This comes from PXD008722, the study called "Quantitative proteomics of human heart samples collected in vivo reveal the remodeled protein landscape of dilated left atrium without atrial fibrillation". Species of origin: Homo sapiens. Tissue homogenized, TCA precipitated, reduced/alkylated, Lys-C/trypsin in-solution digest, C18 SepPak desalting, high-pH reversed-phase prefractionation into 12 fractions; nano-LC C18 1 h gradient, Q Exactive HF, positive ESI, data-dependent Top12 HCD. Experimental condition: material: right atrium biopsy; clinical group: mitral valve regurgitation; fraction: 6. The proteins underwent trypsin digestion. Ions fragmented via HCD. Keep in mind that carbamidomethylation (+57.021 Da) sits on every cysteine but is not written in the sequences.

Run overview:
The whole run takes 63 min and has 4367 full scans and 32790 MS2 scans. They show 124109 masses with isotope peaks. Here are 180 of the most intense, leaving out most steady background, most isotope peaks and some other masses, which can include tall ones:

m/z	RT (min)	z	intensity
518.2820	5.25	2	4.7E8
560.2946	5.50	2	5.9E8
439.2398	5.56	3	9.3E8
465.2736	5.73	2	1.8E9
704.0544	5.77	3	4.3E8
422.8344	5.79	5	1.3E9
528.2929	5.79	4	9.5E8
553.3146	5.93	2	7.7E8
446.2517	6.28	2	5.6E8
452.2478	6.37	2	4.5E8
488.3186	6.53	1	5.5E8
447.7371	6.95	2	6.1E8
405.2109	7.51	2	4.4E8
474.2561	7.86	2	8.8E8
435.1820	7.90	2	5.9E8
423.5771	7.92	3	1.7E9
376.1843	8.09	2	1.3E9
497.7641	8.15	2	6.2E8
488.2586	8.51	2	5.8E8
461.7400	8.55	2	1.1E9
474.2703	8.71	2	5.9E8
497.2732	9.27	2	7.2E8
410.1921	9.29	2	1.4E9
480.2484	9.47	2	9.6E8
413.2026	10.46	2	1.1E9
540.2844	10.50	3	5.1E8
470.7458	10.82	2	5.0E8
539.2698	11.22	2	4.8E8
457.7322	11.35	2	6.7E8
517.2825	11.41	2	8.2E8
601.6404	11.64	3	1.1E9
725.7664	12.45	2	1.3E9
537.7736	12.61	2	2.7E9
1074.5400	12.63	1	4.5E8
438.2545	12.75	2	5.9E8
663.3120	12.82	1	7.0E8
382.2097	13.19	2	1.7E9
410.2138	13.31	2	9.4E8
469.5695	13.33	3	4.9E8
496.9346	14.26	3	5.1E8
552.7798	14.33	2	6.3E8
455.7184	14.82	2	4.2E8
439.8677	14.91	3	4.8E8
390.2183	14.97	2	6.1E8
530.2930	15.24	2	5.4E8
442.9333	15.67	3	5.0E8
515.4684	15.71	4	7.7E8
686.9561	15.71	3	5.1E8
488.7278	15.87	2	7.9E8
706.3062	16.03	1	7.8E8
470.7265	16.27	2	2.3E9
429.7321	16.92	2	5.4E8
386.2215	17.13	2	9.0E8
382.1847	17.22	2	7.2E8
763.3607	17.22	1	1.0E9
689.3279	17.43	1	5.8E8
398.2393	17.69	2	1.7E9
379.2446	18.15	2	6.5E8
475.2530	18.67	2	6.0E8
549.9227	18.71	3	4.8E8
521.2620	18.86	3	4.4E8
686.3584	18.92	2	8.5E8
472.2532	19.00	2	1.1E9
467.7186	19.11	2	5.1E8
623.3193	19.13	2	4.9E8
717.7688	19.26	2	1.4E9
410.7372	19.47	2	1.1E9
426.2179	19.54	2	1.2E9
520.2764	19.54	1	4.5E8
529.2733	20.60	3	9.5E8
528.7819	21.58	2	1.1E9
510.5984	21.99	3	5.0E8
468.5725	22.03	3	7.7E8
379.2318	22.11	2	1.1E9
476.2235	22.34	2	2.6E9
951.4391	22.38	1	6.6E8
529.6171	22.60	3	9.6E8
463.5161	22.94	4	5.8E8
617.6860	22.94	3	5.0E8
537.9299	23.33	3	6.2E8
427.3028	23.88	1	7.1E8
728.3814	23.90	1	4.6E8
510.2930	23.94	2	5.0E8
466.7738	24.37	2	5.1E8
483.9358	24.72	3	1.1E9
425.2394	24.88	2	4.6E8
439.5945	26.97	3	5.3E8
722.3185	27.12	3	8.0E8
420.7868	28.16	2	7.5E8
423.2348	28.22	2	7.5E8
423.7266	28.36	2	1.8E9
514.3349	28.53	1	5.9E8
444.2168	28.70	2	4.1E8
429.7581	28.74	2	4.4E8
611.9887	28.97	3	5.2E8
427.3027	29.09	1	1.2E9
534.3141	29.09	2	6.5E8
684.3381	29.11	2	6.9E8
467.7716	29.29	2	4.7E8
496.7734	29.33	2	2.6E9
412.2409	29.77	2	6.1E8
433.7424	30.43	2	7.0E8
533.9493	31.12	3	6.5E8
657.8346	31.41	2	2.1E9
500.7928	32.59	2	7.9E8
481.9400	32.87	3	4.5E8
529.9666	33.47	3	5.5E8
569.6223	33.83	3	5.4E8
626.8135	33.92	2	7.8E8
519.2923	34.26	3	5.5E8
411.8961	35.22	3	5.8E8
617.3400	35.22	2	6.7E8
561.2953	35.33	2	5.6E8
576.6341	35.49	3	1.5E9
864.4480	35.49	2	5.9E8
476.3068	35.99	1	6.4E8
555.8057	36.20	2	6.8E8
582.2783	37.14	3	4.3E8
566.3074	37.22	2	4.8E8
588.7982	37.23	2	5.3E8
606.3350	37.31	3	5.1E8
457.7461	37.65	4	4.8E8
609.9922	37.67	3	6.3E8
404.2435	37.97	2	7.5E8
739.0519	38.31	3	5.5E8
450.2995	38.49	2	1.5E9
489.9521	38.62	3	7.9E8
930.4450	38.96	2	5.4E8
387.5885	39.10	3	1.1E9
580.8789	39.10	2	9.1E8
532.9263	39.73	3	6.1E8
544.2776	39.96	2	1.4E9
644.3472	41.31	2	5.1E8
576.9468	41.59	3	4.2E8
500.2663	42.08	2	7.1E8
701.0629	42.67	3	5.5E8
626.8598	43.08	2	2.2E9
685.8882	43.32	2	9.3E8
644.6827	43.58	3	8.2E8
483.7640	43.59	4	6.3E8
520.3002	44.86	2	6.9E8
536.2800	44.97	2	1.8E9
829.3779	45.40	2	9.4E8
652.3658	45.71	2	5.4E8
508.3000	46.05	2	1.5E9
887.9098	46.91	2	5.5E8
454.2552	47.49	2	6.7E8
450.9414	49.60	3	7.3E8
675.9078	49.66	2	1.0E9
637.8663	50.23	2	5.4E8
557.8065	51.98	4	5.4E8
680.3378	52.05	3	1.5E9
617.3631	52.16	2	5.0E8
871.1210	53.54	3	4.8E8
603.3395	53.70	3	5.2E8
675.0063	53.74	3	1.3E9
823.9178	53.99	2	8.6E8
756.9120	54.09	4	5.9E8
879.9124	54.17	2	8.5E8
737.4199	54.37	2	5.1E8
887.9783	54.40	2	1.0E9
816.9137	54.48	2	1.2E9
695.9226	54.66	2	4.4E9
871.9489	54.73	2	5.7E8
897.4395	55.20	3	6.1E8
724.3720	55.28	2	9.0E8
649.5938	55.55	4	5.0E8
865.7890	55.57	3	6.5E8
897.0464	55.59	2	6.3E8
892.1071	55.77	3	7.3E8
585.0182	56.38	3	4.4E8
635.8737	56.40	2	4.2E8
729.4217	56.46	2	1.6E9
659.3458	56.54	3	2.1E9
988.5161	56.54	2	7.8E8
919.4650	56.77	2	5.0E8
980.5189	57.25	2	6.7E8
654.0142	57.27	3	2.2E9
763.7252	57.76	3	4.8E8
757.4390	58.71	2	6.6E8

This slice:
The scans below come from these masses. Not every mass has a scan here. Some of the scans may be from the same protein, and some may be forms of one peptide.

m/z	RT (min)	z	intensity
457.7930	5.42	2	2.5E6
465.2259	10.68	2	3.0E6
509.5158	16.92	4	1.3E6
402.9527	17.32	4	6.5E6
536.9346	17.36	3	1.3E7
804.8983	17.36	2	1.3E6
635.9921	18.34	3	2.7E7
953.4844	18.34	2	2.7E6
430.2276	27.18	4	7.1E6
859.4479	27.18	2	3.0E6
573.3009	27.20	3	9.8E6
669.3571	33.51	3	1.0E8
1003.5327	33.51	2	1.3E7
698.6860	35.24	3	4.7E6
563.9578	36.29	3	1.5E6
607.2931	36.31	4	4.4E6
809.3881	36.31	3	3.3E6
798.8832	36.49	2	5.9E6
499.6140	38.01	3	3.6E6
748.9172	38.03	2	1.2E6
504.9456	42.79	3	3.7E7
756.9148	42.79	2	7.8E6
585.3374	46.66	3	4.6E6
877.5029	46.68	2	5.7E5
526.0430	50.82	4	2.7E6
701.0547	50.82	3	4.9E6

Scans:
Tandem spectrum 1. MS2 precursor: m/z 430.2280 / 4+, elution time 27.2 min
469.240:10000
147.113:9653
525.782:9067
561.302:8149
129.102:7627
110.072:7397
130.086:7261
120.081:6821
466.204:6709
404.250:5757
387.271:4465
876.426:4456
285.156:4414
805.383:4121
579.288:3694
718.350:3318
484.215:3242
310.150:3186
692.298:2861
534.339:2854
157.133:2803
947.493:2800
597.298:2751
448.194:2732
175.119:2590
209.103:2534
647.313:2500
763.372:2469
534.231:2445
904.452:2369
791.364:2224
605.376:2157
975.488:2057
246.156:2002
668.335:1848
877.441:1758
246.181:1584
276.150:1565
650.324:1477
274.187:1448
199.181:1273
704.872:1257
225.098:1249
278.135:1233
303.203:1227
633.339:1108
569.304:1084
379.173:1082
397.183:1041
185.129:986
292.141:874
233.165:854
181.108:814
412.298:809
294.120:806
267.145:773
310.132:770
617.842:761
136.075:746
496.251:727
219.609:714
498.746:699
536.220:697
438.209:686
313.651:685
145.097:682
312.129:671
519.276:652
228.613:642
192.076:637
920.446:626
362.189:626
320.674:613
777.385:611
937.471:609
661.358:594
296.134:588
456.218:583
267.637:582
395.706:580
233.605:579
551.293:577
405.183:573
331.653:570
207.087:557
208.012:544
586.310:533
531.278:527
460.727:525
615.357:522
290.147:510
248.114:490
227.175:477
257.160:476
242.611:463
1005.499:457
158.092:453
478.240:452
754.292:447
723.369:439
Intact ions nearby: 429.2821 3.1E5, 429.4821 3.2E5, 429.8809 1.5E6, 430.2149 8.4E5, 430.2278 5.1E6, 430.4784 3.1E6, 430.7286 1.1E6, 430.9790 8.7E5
Fragment matches:
147.113,y1
246.181,y2
303.203,y3
404.250,y4
519.276,y5
395.706,y7 2+
937.471,y8
469.240,y8 2+
525.782,y9 2+
561.302,y10 2+
617.842,y11 2+
661.358,y12 2+
704.872,y13 2+
310.150,b3
397.183,b4
484.215,b5
242.611,b5 2+
597.298,b6
668.335,b7
129.102,y1-H2O
130.086,y1-NH3
920.446,y8-NH3
460.727,y8-NH3 2+
292.141,b3-H2O
379.173,b4-H2O
466.204,b5-H2O
233.605,b5-H2O 2+
579.288,b6-H2O
290.147,b6-H2O 2+
650.324,b7-H2O
777.385,b15-H2O 2+
145.097,a2
456.218,a5
569.304,a6
157.133,LA-CO internal
181.108,AH-CO internal
185.129,LA internal
207.087,HS-H2O internal
209.103,AH internal
225.098,HS internal
294.120,HSS-H2O internal
296.134,AHS internal
312.129,HSS internal
534.231,FRDD internal
110.072,immonium H
120.081,immonium F
Possible peptides:
  TAHSSLALFRDDTGVK (99%)

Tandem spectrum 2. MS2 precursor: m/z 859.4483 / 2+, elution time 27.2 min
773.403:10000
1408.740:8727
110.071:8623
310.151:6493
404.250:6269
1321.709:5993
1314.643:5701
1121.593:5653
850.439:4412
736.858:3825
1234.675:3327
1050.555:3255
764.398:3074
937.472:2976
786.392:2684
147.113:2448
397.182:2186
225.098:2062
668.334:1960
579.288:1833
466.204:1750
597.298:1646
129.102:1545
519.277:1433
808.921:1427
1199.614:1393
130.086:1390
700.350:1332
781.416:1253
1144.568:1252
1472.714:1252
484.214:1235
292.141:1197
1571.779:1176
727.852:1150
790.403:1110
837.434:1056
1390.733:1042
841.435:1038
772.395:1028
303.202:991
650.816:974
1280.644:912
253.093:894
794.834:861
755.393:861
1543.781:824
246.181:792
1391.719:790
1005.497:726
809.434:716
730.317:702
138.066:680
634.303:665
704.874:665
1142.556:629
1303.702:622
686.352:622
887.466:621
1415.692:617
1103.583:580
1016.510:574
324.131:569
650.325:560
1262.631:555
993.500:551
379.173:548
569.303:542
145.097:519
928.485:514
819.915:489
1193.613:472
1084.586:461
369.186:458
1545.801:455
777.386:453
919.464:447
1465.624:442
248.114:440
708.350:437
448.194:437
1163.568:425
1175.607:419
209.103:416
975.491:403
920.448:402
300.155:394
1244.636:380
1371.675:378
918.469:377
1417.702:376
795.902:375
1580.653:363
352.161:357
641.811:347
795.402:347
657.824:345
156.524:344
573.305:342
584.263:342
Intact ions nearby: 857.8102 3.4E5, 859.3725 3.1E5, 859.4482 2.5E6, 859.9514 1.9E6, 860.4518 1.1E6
The same neutral mass as scan 1, at another charge and at about the same time. Shared peaks include scan 1's b7, y1, y2, y3, y4, y5, y8 and y13 2+.
Fragment matches:
147.113,y1
246.181,y2
303.202,y3
404.250,y4
519.277,y5
634.303,y6
790.403,y7
937.472,y8
1050.555,y9
1121.593,y10
1234.675,y11
1321.709,y12
1408.740,y13
704.874,y13 2+
1545.801,y14
773.403,y14 2+
808.921,y15 2+
310.151,b3
397.182,b4
484.214,b5
597.298,b6
668.334,b7
781.416,b8
928.485,b9
1084.586,b10
1199.614,b11
1314.643,b12
657.824,b12 2+
1415.692,b13
708.350,b13 2+
1472.714,b14
736.858,b14 2+
1571.779,b15
786.392,b15 2+
129.102,y1-H2O
130.086,y1-NH3
772.395,y7-H2O
919.464,y8-H2O
920.448,y8-NH3
1103.583,y10-H2O
1303.702,y12-H2O
1390.733,y13-H2O
1391.719,y13-NH3
764.398,y14-H2O 2+
292.141,b3-H2O
379.173,b4-H2O
466.204,b5-H2O
579.288,b6-H2O
650.325,b7-H2O
727.852,b14-H2O 2+
777.386,b15-H2O 2+
145.097,a2
369.186,a4
569.303,a6
1543.781,a15
850.439,prec-H2O 2+
209.103,AH internal
225.098,HS internal
110.071,immonium H
Possible peptides:
  TAHSSLALFRDDTGVK (99%)

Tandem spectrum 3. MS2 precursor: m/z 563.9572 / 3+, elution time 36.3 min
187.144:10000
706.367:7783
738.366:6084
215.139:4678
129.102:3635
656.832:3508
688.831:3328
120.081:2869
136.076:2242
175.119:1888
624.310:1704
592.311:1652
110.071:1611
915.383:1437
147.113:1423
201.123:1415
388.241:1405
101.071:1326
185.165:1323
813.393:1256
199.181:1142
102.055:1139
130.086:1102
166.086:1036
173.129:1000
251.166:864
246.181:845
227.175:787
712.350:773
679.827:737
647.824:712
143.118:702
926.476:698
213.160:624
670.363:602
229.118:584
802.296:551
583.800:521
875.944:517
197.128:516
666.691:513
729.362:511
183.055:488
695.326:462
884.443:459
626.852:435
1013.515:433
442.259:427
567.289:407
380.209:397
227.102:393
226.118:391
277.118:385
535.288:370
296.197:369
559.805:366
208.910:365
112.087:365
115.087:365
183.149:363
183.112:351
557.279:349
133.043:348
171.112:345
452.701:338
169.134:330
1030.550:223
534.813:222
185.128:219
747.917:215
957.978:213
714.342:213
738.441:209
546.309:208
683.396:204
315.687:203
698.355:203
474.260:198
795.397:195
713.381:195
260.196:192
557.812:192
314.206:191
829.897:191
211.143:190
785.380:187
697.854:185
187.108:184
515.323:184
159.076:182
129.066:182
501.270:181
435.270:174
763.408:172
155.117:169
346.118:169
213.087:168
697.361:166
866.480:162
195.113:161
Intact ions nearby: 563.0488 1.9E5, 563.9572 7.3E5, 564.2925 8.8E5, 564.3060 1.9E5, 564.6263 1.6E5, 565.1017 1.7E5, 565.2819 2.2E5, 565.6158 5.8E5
Fragment matches:
175.119,y1
388.241,y3
474.260,y8 2+
567.289,y10 2+
624.310,y11 2+
688.831,y12 2+
738.366,y13 2+
215.139,b2
314.206,b3
557.279,y5-NH3
670.363,y6-NH3
442.259,y8-CH4SO 2+
535.288,y10-CH4SO 2+
592.311,y11-CH4SO 2+
656.832,y12-CH4SO 2+
679.827,y12-H2O 2+
706.367,y13-CH4SO 2+
729.362,y13-H2O 2+
197.128,b2-H2O
296.197,b3-H2O
187.144,a2
102.055,immonium E
112.087,immonium R-NH3
Possible peptides:
  TLVENGEM(+15.99)ILADGRR (99%)

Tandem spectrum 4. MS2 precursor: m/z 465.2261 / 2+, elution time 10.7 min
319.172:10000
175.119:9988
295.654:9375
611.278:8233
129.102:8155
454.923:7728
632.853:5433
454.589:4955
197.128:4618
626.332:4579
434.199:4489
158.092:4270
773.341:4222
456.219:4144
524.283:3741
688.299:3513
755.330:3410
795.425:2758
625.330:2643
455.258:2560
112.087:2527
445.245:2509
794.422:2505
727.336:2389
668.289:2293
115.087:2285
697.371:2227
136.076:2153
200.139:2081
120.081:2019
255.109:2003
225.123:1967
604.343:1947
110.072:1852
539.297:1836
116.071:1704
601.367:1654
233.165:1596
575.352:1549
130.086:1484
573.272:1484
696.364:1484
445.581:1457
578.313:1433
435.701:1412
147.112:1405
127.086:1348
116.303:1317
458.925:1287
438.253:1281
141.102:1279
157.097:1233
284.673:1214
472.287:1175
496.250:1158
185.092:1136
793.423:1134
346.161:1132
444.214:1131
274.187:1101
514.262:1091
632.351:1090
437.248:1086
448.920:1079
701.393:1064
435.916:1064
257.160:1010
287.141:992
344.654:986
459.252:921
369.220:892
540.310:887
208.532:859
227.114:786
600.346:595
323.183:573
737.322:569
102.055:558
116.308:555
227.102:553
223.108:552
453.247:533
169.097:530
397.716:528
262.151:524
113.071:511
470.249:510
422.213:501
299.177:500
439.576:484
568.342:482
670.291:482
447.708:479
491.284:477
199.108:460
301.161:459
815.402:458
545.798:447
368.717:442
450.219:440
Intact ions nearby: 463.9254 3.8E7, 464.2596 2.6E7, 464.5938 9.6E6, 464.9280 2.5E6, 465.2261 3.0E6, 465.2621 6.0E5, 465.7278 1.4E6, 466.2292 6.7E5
Fragment matches:
175.119,y1
262.151,y2
319.172,y3
434.199,y4
295.654,y5 2+
225.123,b2
496.250,b4
611.278,b5
755.330,b7
158.092,y1-NH3
301.161,y3-H2O
573.272,y5-NH3
287.141,y5-NH3 2+
688.299,y6-NH3
344.654,y6-NH3 2+
737.322,b7-H2O
197.128,a2
727.336,a7
456.219,prec-H2O 2+
112.087,immonium R-NH3
Possible peptides:
  (-17.03)-QLDRDGSR (99%)

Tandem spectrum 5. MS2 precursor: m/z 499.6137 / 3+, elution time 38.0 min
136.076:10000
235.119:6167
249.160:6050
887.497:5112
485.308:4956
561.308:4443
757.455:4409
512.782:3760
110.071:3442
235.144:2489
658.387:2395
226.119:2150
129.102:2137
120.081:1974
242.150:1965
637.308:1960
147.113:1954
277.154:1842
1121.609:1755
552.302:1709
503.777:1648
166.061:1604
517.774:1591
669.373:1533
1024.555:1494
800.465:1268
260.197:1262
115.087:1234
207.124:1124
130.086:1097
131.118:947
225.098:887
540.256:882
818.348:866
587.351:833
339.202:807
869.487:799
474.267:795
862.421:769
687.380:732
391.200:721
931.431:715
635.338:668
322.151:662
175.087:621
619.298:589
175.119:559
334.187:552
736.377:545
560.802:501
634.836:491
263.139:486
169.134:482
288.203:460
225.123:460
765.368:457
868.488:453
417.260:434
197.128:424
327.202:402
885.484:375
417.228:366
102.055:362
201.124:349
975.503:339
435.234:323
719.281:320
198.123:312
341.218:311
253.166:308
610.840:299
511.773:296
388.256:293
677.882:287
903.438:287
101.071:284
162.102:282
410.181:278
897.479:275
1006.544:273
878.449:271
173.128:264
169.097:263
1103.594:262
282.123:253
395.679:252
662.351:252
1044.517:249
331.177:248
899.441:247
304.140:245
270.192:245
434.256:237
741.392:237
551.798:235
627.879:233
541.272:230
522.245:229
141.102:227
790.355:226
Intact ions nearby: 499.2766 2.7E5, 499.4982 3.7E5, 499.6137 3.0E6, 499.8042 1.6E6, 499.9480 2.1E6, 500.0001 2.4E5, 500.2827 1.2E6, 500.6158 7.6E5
Fragment matches:
147.113,y1
260.197,y2
388.256,y3
485.308,y4
687.380,y5
800.465,y6
887.497,y7
1024.555,y8
512.782,y8 2+
1121.609,y9
561.308,y9 2+
610.840,y10 2+
277.154,b2
129.102,y1-H2O
130.086,y1-NH3
869.487,y7-H2O
1006.544,y8-H2O
503.777,y8-H2O 2+
1103.594,y9-H2O
552.302,y9-H2O 2+
249.160,a2
169.134,VP-CO internal
173.128,SL-CO internal
197.128,VP internal
198.123,PQ-CO internal
201.124,SL internal
207.124,PH-CO internal
225.098,HS internal
226.119,PQ internal
235.119,PH internal
235.144,YV-CO internal
242.150,QI internal
263.139,YV internal
304.140,PHS-H2O internal
322.151,PHS internal
334.187,VPH internal
339.202,PQI internal
435.234,PHSL internal
540.256,HSLW(+15.99) internal
541.272,LW(+15.99)PQ internal
637.308,PHSLW(+15.99) internal
101.071,immonium Q
110.071,immonium H
136.076,immonium Y
Possible peptides:
  LYVPHSLW(+15.99)PQIK (90%)

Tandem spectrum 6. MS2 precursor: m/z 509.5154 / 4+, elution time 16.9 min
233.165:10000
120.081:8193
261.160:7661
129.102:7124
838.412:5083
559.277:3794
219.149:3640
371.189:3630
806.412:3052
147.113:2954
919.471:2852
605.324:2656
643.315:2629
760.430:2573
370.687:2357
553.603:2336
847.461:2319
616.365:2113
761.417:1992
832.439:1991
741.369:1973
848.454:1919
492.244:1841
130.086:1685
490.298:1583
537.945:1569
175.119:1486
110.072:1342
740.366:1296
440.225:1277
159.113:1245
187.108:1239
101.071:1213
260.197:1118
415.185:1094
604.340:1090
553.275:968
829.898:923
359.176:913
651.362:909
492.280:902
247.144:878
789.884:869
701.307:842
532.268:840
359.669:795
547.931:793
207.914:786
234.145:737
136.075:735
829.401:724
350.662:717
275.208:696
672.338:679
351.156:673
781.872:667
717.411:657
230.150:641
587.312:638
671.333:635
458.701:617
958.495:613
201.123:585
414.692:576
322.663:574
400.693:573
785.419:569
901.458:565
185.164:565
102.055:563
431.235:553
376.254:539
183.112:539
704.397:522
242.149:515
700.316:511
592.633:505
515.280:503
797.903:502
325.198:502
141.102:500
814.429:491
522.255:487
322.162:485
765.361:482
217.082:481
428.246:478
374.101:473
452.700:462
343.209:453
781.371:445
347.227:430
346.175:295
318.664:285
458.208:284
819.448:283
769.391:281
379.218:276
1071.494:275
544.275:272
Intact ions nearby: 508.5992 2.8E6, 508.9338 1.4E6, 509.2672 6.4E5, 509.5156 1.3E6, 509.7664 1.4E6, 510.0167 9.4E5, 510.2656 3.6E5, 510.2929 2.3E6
Fragment matches:
147.113,y1
275.208,y2
376.254,y3
490.298,y4
604.340,y5
760.430,y7
847.461,y8
789.884,y14 2+
838.412,y15 2+
559.277,y15 3+
261.160,b2
129.102,y1-H2O
130.086,y1-NH3
587.312,y5-NH3
958.495,y9-NH3
781.371,y14-NH3 2+
806.412,y15-CH4SO 2+
829.401,y15-H2O 2+
829.898,y15-NH3 2+
522.255,b9-NH3 2+
233.165,a2
325.198,PAR internal
701.307,PARNN(+0.98)M(+15.99) internal
101.071,immonium Q
120.081,immonium F
781.872,y14-NH3 2+ 13C
Possible peptides:
  IFVPARNN(+0.98)M(+15.99)QSGVNNTKK (25%)
  IFVPARN(+0.98)NM(+15.99)QSGVNNTKK (25%)
  IFVPARNNM(+15.99)QSGVN(+0.98)NTKK (20%)
  IFVPARNNM(+15.99)Q(+0.98)SGVNNTKK (15%)
Positional isomers that this scan does not fully resolve.

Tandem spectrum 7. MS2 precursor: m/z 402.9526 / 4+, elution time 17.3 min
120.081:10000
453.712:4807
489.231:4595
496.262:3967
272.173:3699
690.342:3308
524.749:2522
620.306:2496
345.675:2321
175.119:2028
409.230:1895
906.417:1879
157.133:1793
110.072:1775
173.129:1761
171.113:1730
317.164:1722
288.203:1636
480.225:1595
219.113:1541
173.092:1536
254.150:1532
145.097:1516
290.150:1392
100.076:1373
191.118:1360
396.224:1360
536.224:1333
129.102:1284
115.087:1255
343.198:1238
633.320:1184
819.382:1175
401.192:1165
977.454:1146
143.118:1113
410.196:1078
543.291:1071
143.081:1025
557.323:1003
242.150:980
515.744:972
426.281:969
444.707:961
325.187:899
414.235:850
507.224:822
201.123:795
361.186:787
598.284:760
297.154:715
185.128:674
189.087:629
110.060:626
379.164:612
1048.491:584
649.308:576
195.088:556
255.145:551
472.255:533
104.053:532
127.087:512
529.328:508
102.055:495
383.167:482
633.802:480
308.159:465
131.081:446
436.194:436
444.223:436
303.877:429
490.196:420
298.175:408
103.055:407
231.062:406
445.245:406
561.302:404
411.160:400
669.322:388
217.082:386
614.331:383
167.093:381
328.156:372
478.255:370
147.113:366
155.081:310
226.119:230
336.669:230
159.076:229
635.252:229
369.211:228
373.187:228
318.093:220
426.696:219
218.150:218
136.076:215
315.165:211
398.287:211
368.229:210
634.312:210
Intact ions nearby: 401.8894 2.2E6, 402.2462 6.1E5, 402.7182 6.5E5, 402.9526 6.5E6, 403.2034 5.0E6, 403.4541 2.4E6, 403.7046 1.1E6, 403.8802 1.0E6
Fragment matches:
175.119,y1
272.173,y2
409.230,y3
496.262,y4
633.320,y5
317.164,y5 2+
690.342,y6
345.675,y6 2+
819.382,y7
410.196,y7 2+
906.417,y8
453.712,y8 2+
977.454,y9
489.231,y9 2+
1048.491,y10
524.749,y10 2+
598.284,y11 2+
633.802,y12 2+
173.092,b2
343.198,b4
414.235,b5
561.302,b6
669.322,b14 2+
255.145,y2-NH3
478.255,y4-H2O
308.159,y5-H2O 2+
336.669,y6-H2O 2+
401.192,y7-H2O 2+
444.707,y8-H2O 2+
480.225,y9-H2O 2+
515.744,y10-H2O 2+
155.081,b2-H2O
254.150,b3-H2O
325.187,b4-H2O
396.224,b5-H2O
543.291,b6-H2O
614.331,b7-H2O
145.097,a2
115.087,AA-CO internal
131.081,AS-CO internal
143.081,AA internal
143.118,VA-CO internal
159.076,AS internal
167.093,GH-CO internal
171.113,VA internal
173.129,TV-CO internal
189.087,SE-CO internal
191.118,AF-CO internal
195.088,GH internal
201.123,TV internal
217.082,SE internal
219.113,AF internal
242.150,VAA internal
290.150,AAF internal
361.186,AAFA internal
411.160,SEGH internal
102.055,immonium E
110.072,immonium H
120.081,immonium F
Possible peptides:
  ATVAAFAASEGHSHPR (99%)

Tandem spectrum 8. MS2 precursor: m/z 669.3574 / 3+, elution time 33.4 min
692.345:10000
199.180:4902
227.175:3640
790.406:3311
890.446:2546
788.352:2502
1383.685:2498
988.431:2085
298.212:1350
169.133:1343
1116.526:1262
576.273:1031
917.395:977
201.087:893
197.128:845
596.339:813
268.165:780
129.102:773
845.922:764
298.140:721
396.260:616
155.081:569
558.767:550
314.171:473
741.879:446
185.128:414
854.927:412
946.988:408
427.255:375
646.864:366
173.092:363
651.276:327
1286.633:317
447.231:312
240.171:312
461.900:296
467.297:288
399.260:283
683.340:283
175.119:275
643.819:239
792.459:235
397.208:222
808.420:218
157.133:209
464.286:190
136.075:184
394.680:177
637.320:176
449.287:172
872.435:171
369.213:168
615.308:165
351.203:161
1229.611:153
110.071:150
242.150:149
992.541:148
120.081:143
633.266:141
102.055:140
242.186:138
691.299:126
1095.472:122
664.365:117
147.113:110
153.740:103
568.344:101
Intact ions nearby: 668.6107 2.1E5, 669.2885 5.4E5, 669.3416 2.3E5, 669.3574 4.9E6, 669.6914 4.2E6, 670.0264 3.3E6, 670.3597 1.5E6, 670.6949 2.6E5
Fragment matches:
175.119,y1
447.231,y4
576.273,y5
691.299,y6
788.352,y7
394.680,y7 2+
917.395,y8
988.431,y9
1116.526,y10
558.767,y10 2+
1229.611,y11
615.308,y11 2+
1286.633,y12
643.819,y12 2+
1383.685,y13
692.345,y13 2+
741.879,y14 2+
790.406,y15 2+
854.927,y16 2+
890.446,y17 2+
946.988,y18 2+
227.175,b2
298.212,b3
427.255,b4
683.340,y13-H2O 2+
845.922,y16-H2O 2+
872.435,b17-NH3 2+
199.180,a2
399.260,a4
155.081,PG internal
157.133,LA-CO internal
169.133,PV-CO internal
173.092,AE-CO internal
185.128,LA internal
197.128,PV internal
201.087,AE internal
242.186,IK internal
268.165,PGI internal
298.140,AEP internal
314.171,LAE internal
351.203,PVPG internal
396.260,PGIK internal
397.208,AEPV internal
464.286,PVPGI internal
467.297,PGIKA internal
596.339,PGIKAE internal
102.055,immonium E
Possible peptides:
  LLAEPVPGIKAEPDESNAR (99%)

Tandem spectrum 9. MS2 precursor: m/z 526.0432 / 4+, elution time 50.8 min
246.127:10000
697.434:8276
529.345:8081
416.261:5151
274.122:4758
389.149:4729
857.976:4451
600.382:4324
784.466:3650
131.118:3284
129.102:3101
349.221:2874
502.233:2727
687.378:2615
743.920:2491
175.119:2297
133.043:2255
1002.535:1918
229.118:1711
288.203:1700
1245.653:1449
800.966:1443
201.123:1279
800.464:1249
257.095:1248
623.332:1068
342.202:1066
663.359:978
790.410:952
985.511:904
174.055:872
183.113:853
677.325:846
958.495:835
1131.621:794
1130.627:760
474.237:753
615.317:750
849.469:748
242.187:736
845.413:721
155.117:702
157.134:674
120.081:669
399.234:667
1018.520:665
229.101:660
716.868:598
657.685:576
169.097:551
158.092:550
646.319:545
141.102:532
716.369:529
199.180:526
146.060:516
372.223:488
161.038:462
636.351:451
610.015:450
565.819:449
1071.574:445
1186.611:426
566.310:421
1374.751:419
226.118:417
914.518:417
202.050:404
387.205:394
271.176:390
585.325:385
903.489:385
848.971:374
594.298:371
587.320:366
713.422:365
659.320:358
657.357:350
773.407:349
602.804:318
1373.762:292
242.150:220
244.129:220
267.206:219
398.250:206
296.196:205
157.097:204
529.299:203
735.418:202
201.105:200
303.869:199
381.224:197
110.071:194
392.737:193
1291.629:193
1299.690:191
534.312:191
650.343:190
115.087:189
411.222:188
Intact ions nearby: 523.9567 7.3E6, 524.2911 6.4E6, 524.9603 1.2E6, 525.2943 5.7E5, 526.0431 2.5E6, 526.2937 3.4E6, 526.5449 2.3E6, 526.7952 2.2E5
Fragment matches:
175.119,y1
288.203,y2
416.261,y3
529.345,y4
600.382,y5
697.434,y6
349.221,y6 2+
784.466,y7
392.737,y7 2+
1002.535,y8
1130.627,y9
565.819,y9 2+
1245.653,y10
623.332,y10 2+
1373.762,y11
687.378,y11 2+
743.920,y12 2+
800.464,y13 2+
857.976,y14 2+
914.518,y15 2+
610.015,y15 3+
663.359,y16 3+
274.122,b2
387.205,b3
502.233,b4
615.317,b5
158.092,y1-NH3
271.176,y2-NH3
398.250,y3-H2O
399.234,y3-NH3
985.511,y8-NH3
848.971,y14-H2O 2+
849.469,y14-NH3 2+
650.343,b10-H2O 2+
246.127,a2
474.237,a4
587.320,a5
141.102,PA-CO internal
169.097,PA internal
201.123,LD-CO internal
229.118,LD internal
242.150,LQ internal
242.187,LK internal
244.129,KD internal
342.202,LDI internal
372.223,KDK internal
389.149,CLD internal
133.043,immonium C(cam)
800.966,y13 2+ 13C
1131.621,y9 13C
Possible peptides:
  ICLDILKDKW(+31.99)SPALQIR (90%)

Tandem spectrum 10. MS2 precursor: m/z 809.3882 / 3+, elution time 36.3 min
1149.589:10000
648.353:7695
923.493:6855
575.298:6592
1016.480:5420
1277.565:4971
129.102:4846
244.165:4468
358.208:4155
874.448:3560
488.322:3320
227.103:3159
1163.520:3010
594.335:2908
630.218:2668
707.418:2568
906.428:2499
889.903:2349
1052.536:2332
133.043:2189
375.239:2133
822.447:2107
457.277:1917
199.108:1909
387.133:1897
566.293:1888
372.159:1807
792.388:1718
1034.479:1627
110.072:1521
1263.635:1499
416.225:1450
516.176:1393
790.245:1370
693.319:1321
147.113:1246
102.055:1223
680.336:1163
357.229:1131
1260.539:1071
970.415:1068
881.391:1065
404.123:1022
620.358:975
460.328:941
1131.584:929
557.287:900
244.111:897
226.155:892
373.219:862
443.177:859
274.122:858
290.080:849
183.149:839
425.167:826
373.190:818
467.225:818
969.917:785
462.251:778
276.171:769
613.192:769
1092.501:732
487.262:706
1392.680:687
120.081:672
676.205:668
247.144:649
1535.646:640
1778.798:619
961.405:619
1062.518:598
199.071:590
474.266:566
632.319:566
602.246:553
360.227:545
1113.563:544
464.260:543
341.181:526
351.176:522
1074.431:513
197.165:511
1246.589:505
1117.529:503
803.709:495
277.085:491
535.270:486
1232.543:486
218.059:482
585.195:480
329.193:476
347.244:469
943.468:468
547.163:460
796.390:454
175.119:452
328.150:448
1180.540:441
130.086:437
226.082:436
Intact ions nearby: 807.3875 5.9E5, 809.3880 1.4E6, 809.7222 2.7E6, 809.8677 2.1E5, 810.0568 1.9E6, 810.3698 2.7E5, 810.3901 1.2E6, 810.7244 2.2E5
Fragment matches:
147.113,y1
244.165,y2
358.208,y3
457.277,y4
594.335,y5
707.418,y6
822.447,y7
923.493,y8
462.251,y8 2+
1052.536,y9
1149.589,y10
575.298,y10 2+
1263.635,y11
632.319,y11 2+
1392.680,y12
1778.798,y15
889.903,y15 2+
969.917,y16 2+
276.171,b2
375.239,b3
488.322,b4
648.353,b5
874.448,b7
1034.479,b8
1163.520,b9
1277.565,b10
129.102,y1-H2O
130.086,y1-NH3
226.155,y2-H2O
341.181,y3-NH3
1131.584,y10-H2O
566.293,y10-H2O 2+
881.391,y15-NH3 2+
961.405,y16-NH3 2+
357.229,b3-H2O
1260.539,b10-NH3
347.244,a3
460.328,a4
620.358,a5
803.709,prec-NH3 3+
199.108,PE-CO internal
227.103,PE internal
247.144,FV internal
274.122,LC internal
290.080,EC internal
328.150,PET internal
351.176,HVN internal
360.227,FVL internal
373.190,VLC internal
387.133,CPE internal
404.123,CEN internal
443.177,PETD internal
464.260,LHVN internal
467.225,TDLH internal
516.176,PECE internal
547.163,CPEC internal
630.218,PECEN internal
693.319,PETDLH internal
102.055,immonium E
110.072,immonium H
120.081,immonium F
133.043,immonium C(cam)
970.415,y16 2+ 13C
Possible peptides:
  KFVLCPECENPETDLHVNPK (99%)

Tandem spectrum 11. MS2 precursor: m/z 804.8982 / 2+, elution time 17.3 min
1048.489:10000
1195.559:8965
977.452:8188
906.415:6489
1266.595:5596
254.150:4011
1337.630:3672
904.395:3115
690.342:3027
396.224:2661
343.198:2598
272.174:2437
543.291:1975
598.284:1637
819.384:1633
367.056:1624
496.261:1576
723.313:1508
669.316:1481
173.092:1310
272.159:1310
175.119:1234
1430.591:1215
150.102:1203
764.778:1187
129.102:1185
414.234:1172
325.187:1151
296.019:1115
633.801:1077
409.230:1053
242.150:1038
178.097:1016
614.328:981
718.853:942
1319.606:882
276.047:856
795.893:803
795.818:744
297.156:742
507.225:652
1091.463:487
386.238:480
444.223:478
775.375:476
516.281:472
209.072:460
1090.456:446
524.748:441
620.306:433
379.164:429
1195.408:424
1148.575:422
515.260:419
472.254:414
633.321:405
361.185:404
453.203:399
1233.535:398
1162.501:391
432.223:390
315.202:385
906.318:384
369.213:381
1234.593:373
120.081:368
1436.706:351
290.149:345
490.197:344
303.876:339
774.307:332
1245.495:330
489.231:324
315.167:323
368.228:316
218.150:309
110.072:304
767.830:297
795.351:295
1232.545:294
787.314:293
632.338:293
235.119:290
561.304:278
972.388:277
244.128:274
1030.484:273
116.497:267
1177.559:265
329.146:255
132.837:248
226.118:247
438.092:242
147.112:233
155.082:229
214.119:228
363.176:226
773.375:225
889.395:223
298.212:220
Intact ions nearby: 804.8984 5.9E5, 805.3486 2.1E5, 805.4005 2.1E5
The same neutral mass as scan 7, in a different charge state and at about the same time. Recurring here: scan 7's y7, y8, y9, y9 2+, y10, y10 2+, y11 2+ and y12 2+.
Fragment matches:
175.119,y1
272.174,y2
409.230,y3
496.261,y4
633.321,y5
690.342,y6
819.384,y7
906.415,y8
977.452,y9
489.231,y9 2+
1048.489,y10
524.748,y10 2+
1195.559,y11
598.284,y11 2+
1266.595,y12
633.801,y12 2+
1436.706,y14
718.853,y14 2+
173.092,b2
272.159,b3
343.198,b4
414.234,b5
561.304,b6
632.338,b7
1337.630,b14
669.316,b14 2+
889.395,y8-NH3
1030.484,y10-H2O
1177.559,y11-H2O
155.082,b2-H2O
254.150,b3-H2O
325.187,b4-H2O
396.224,b5-H2O
543.291,b6-H2O
614.328,b7-H2O
1319.606,b14-H2O
315.202,a4
386.238,a5
795.893,prec-H2O 2+
235.119,HP internal
242.150,VAA internal
290.149,AAF internal
361.185,AAFA internal
110.072,immonium H
120.081,immonium F
Possible peptides:
  ATVAAFAASEGHSHPR (99%)

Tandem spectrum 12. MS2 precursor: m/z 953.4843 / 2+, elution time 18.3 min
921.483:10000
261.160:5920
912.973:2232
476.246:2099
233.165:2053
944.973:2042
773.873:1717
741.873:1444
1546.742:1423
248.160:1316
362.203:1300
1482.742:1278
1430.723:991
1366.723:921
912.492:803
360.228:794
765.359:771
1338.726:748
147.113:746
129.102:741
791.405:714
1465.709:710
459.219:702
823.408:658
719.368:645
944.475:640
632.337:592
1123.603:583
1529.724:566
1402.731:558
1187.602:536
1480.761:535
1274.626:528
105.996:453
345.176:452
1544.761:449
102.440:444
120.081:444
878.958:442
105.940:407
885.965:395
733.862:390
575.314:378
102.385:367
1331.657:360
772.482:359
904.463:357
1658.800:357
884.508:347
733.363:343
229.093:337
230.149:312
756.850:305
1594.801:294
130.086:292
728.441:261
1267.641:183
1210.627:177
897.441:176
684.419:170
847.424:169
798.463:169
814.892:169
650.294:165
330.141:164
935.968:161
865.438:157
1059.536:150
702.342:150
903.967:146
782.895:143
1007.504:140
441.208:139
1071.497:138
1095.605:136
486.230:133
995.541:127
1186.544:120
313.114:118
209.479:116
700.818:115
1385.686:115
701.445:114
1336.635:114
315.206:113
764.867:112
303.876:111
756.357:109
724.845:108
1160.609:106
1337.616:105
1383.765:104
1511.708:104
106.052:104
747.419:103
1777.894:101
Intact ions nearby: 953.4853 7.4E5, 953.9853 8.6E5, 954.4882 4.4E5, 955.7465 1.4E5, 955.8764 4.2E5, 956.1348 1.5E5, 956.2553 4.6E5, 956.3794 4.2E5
Fragment matches:
147.113,y1
248.160,y2
362.203,y3
476.246,y4
575.314,y5
632.337,y6
719.368,y7
847.424,y8
1546.742,y14
773.873,y14 2+
823.408,y15 2+
261.160,b2
360.228,b3
684.419,b6
798.463,b7
1059.536,b9
1187.602,b10
1274.626,b11
1331.657,b12
1430.723,b13
1544.761,b14
1658.800,b15
129.102,y1-H2O
130.086,y1-NH3
230.149,y2-H2O
345.176,y3-NH3
459.219,y4-NH3
702.342,y7-NH3
1385.686,y13-CH4SO
1482.742,y14-CH4SO
1529.724,y14-NH3
741.873,y14-CH4SO 2+
764.867,y14-H2O 2+
765.359,y14-NH3 2+
791.405,y15-CH4SO 2+
814.892,y15-NH3 2+
995.541,b9-CH4SO
1123.603,b10-CH4SO
1210.627,b11-CH4SO
1366.723,b13-CH4SO
1480.761,b14-CH4SO
1594.801,b15-CH4SO
233.165,a2
1402.731,a13
921.483,prec-CH4SO 2+
944.475,prec-H2O 2+
944.973,prec-NH3 2+
229.093,NN internal
330.141,NNT internal
120.081,immonium F
Possible peptides:
  IFVPARNNM(+15.99)QSGVNNTK (99%)

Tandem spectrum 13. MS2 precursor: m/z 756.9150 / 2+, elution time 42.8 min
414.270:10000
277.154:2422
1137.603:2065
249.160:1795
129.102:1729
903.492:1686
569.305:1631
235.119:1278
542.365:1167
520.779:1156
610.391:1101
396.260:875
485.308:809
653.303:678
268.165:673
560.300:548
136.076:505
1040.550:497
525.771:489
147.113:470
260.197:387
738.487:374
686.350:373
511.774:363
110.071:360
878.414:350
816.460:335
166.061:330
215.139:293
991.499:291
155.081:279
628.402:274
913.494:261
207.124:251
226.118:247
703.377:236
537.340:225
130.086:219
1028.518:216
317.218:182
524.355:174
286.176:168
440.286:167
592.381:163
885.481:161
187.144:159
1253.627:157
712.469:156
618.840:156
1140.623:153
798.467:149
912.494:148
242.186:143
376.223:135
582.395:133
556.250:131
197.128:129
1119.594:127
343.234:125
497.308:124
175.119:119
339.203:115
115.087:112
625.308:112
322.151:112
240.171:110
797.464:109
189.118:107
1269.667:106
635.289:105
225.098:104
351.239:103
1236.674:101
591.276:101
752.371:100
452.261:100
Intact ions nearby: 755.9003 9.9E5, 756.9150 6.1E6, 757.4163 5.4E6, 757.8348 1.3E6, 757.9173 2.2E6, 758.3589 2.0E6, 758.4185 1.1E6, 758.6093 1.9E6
Against scan 5, the neutral mass is about 16.00 Da heavier. Recurring here: scan 5's b2, y1, y2 and y4. Moved by the same mass, divided by the ion's charge: scan 5's y5 to 703.377, y6 to 816.460, y7 to 903.492, y8 to 1040.550, y8 2+ to 520.779.
Fragment matches:
147.113,y1
260.197,y2
485.308,y4
703.377,y5
816.460,y6
903.492,y7
1040.550,y8
520.779,y8 2+
1137.603,y9
569.305,y9 2+
1236.674,y10
618.840,y10 2+
277.154,b2
376.223,b3
1028.518,b8
1253.627,b10
129.102,y1-H2O
130.086,y1-NH3
242.186,y2-H2O
686.350,y5-NH3
885.481,y7-H2O
511.774,y8-H2O 2+
1119.594,y9-H2O
560.300,y9-H2O 2+
249.160,a2
197.128,VP internal
207.124,PH-CO internal
225.098,HS internal
226.118,PQ internal
235.119,PH internal
322.151,PHS internal
339.203,PQI internal
556.250,HSLW(+31.99) internal
653.303,PHSLW(+31.99) internal
110.071,immonium H
136.076,immonium Y
Possible peptides:
  LYVPHSLW(+31.99)PQIK (90%)

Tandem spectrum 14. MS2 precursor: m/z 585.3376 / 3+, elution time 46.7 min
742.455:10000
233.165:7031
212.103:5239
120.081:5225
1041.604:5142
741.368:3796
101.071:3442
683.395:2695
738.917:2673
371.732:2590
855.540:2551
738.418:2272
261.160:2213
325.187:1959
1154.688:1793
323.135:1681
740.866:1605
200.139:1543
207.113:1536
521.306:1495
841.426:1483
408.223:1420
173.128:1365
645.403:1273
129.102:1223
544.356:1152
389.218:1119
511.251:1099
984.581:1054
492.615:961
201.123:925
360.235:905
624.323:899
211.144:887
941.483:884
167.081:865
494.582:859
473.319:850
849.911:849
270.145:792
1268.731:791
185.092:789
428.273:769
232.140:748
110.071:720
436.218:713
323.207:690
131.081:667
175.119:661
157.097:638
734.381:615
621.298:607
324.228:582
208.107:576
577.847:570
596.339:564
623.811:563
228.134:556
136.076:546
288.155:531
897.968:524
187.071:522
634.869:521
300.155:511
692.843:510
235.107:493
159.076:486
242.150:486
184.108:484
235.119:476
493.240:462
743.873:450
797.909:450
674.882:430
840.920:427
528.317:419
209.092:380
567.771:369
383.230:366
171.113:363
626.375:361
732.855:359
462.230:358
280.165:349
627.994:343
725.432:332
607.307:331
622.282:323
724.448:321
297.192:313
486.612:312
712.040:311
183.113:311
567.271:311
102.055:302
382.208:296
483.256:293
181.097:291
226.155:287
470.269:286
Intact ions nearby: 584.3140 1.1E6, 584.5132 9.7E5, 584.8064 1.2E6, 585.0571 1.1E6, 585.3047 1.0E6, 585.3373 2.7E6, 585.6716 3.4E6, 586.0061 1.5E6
Fragment matches:
175.119,y1
232.140,y2
360.235,y3
473.319,y4
544.356,y5
645.403,y6
323.207,y6 2+
742.455,y7
371.732,y7 2+
855.540,y8
428.273,y8 2+
984.581,y9
1041.604,y10
521.306,y10 2+
1154.688,y11
577.847,y11 2+
1268.731,y12
634.869,y12 2+
683.395,y13 2+
261.160,b2
389.218,b3
724.448,y7-H2O
725.432,y7-NH3
674.882,y13-NH3 2+
738.418,y14-H2O 2+
738.917,y14-NH3 2+
233.165,a2
159.076,GE-CO internal
171.113,IG internal
184.108,PN-CO internal
187.071,GE internal
200.139,NI-CO internal
211.144,LP internal
212.103,PN internal
228.134,NI internal
242.150,IQ internal
270.145,PTA internal
300.155,IGE internal
325.187,PNI internal
382.208,PNIG internal
383.230,LPTA internal
511.251,PNIGE internal
101.071,immonium Q
102.055,immonium E
120.081,immonium F
Possible peptides:
  FIQPNIGELPTALKGR (99%)

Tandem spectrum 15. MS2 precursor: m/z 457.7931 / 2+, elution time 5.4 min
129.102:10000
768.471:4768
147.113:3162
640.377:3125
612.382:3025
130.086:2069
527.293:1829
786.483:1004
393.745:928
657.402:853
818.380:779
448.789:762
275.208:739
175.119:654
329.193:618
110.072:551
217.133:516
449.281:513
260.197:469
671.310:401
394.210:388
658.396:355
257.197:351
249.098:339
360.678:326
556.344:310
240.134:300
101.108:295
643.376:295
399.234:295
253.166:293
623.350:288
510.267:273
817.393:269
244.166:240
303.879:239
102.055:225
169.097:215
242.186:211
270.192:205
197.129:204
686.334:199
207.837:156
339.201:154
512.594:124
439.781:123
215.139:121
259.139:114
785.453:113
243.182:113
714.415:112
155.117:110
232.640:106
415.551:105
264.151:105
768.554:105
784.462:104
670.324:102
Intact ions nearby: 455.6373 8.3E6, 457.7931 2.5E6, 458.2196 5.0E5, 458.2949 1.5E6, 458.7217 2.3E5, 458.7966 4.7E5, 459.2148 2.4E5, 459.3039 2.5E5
Fragment matches:
147.113,y1
275.208,y2
270.192,b2
399.234,b3
527.293,b4
264.151,b4 2+
640.377,b5
768.471,b6
129.102,y1-H2O
130.086,y1-NH3
257.197,y2-H2O
784.462,y6-NH3
253.166,b2-NH3
510.267,b4-NH3
623.350,b5-NH3
612.382,a5
448.789,prec-H2O 2+
449.281,prec-NH3 2+
242.186,IK internal
101.108,immonium K
102.055,immonium E
Possible peptides:
  IREQIKK (90%)

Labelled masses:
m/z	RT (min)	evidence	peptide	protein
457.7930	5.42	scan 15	IREQIKK	EIF5
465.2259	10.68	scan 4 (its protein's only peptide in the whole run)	(-17.03)-QLDRDGSR	CAPS (rests on one peptide)
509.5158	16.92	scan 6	IFVPARNN(+0.98)M(+15.99)QSGVNNTKK (site uncertain)	NDUFS4
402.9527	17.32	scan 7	ATVAAFAASEGHSHPR	LIN7C (or a close relative)
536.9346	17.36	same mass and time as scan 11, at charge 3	ATVAAFAASEGHSHPR	LIN7C (or a close relative)
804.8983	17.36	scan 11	ATVAAFAASEGHSHPR	LIN7C (or a close relative)
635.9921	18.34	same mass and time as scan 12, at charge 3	IFVPARNNM(+15.99)QSGVNNTK	NDUFS4
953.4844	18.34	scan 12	IFVPARNNM(+15.99)QSGVNNTK	NDUFS4
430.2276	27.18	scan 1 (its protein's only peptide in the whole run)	TAHSSLALFRDDTGVK	SPRYD4 (rests on one peptide)
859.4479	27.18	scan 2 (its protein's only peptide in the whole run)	TAHSSLALFRDDTGVK	SPRYD4 (rests on one peptide)
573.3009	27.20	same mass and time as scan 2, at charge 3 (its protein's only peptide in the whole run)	TAHSSLALFRDDTGVK	SPRYD4 (rests on one peptide)
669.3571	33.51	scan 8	LLAEPVPGIKAEPDESNAR	UBE2N (or a close relative)
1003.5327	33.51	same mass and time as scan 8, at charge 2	LLAEPVPGIKAEPDESNAR	UBE2N (or a close relative)
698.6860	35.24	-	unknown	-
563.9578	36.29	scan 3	TLVENGEM(+15.99)ILADGRR	VWA8
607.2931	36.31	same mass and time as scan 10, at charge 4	KFVLCPECENPETDLHVNPK	EIF5
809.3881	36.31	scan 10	KFVLCPECENPETDLHVNPK	EIF5
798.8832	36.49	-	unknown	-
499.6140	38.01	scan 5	LYVPHSLW(+15.99)PQIK	ALDH4A1
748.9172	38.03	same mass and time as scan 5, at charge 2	LYVPHSLW(+15.99)PQIK	ALDH4A1
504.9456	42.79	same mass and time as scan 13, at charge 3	LYVPHSLW(+31.99)PQIK	ALDH4A1
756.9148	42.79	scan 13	LYVPHSLW(+31.99)PQIK	ALDH4A1
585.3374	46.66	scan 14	FIQPNIGELPTALKGR	CKAP5
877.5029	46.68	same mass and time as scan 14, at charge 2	FIQPNIGELPTALKGR	CKAP5
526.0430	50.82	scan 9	ICLDILKDKW(+31.99)SPALQIR	UBE2N
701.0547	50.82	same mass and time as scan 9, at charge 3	ICLDILKDKW(+31.99)SPALQIR	UBE2N

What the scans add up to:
- Scans 6 and 12: 2 peptides of NADH dehydrogenase [ubiquinone] iron-sulfur protein 4, mitochondrial (NDUFS4, O43181). These scans cover residues 79-96 of its 175 residues.
- Scans 8 and 9: 2 peptides of Ubiquitin-conjugating enzyme E2 N (UBE2N, P61088). These scans cover residues 15-33 and 86-102 of its 152 residues. 1 of the peptides could also come from a close relative.
- Scans 10 and 15: 2 peptides of Eukaryotic translation initiation factor 5 (EIF5, P55010). These scans cover residues 95-114 and 289-295 of its 431 residues.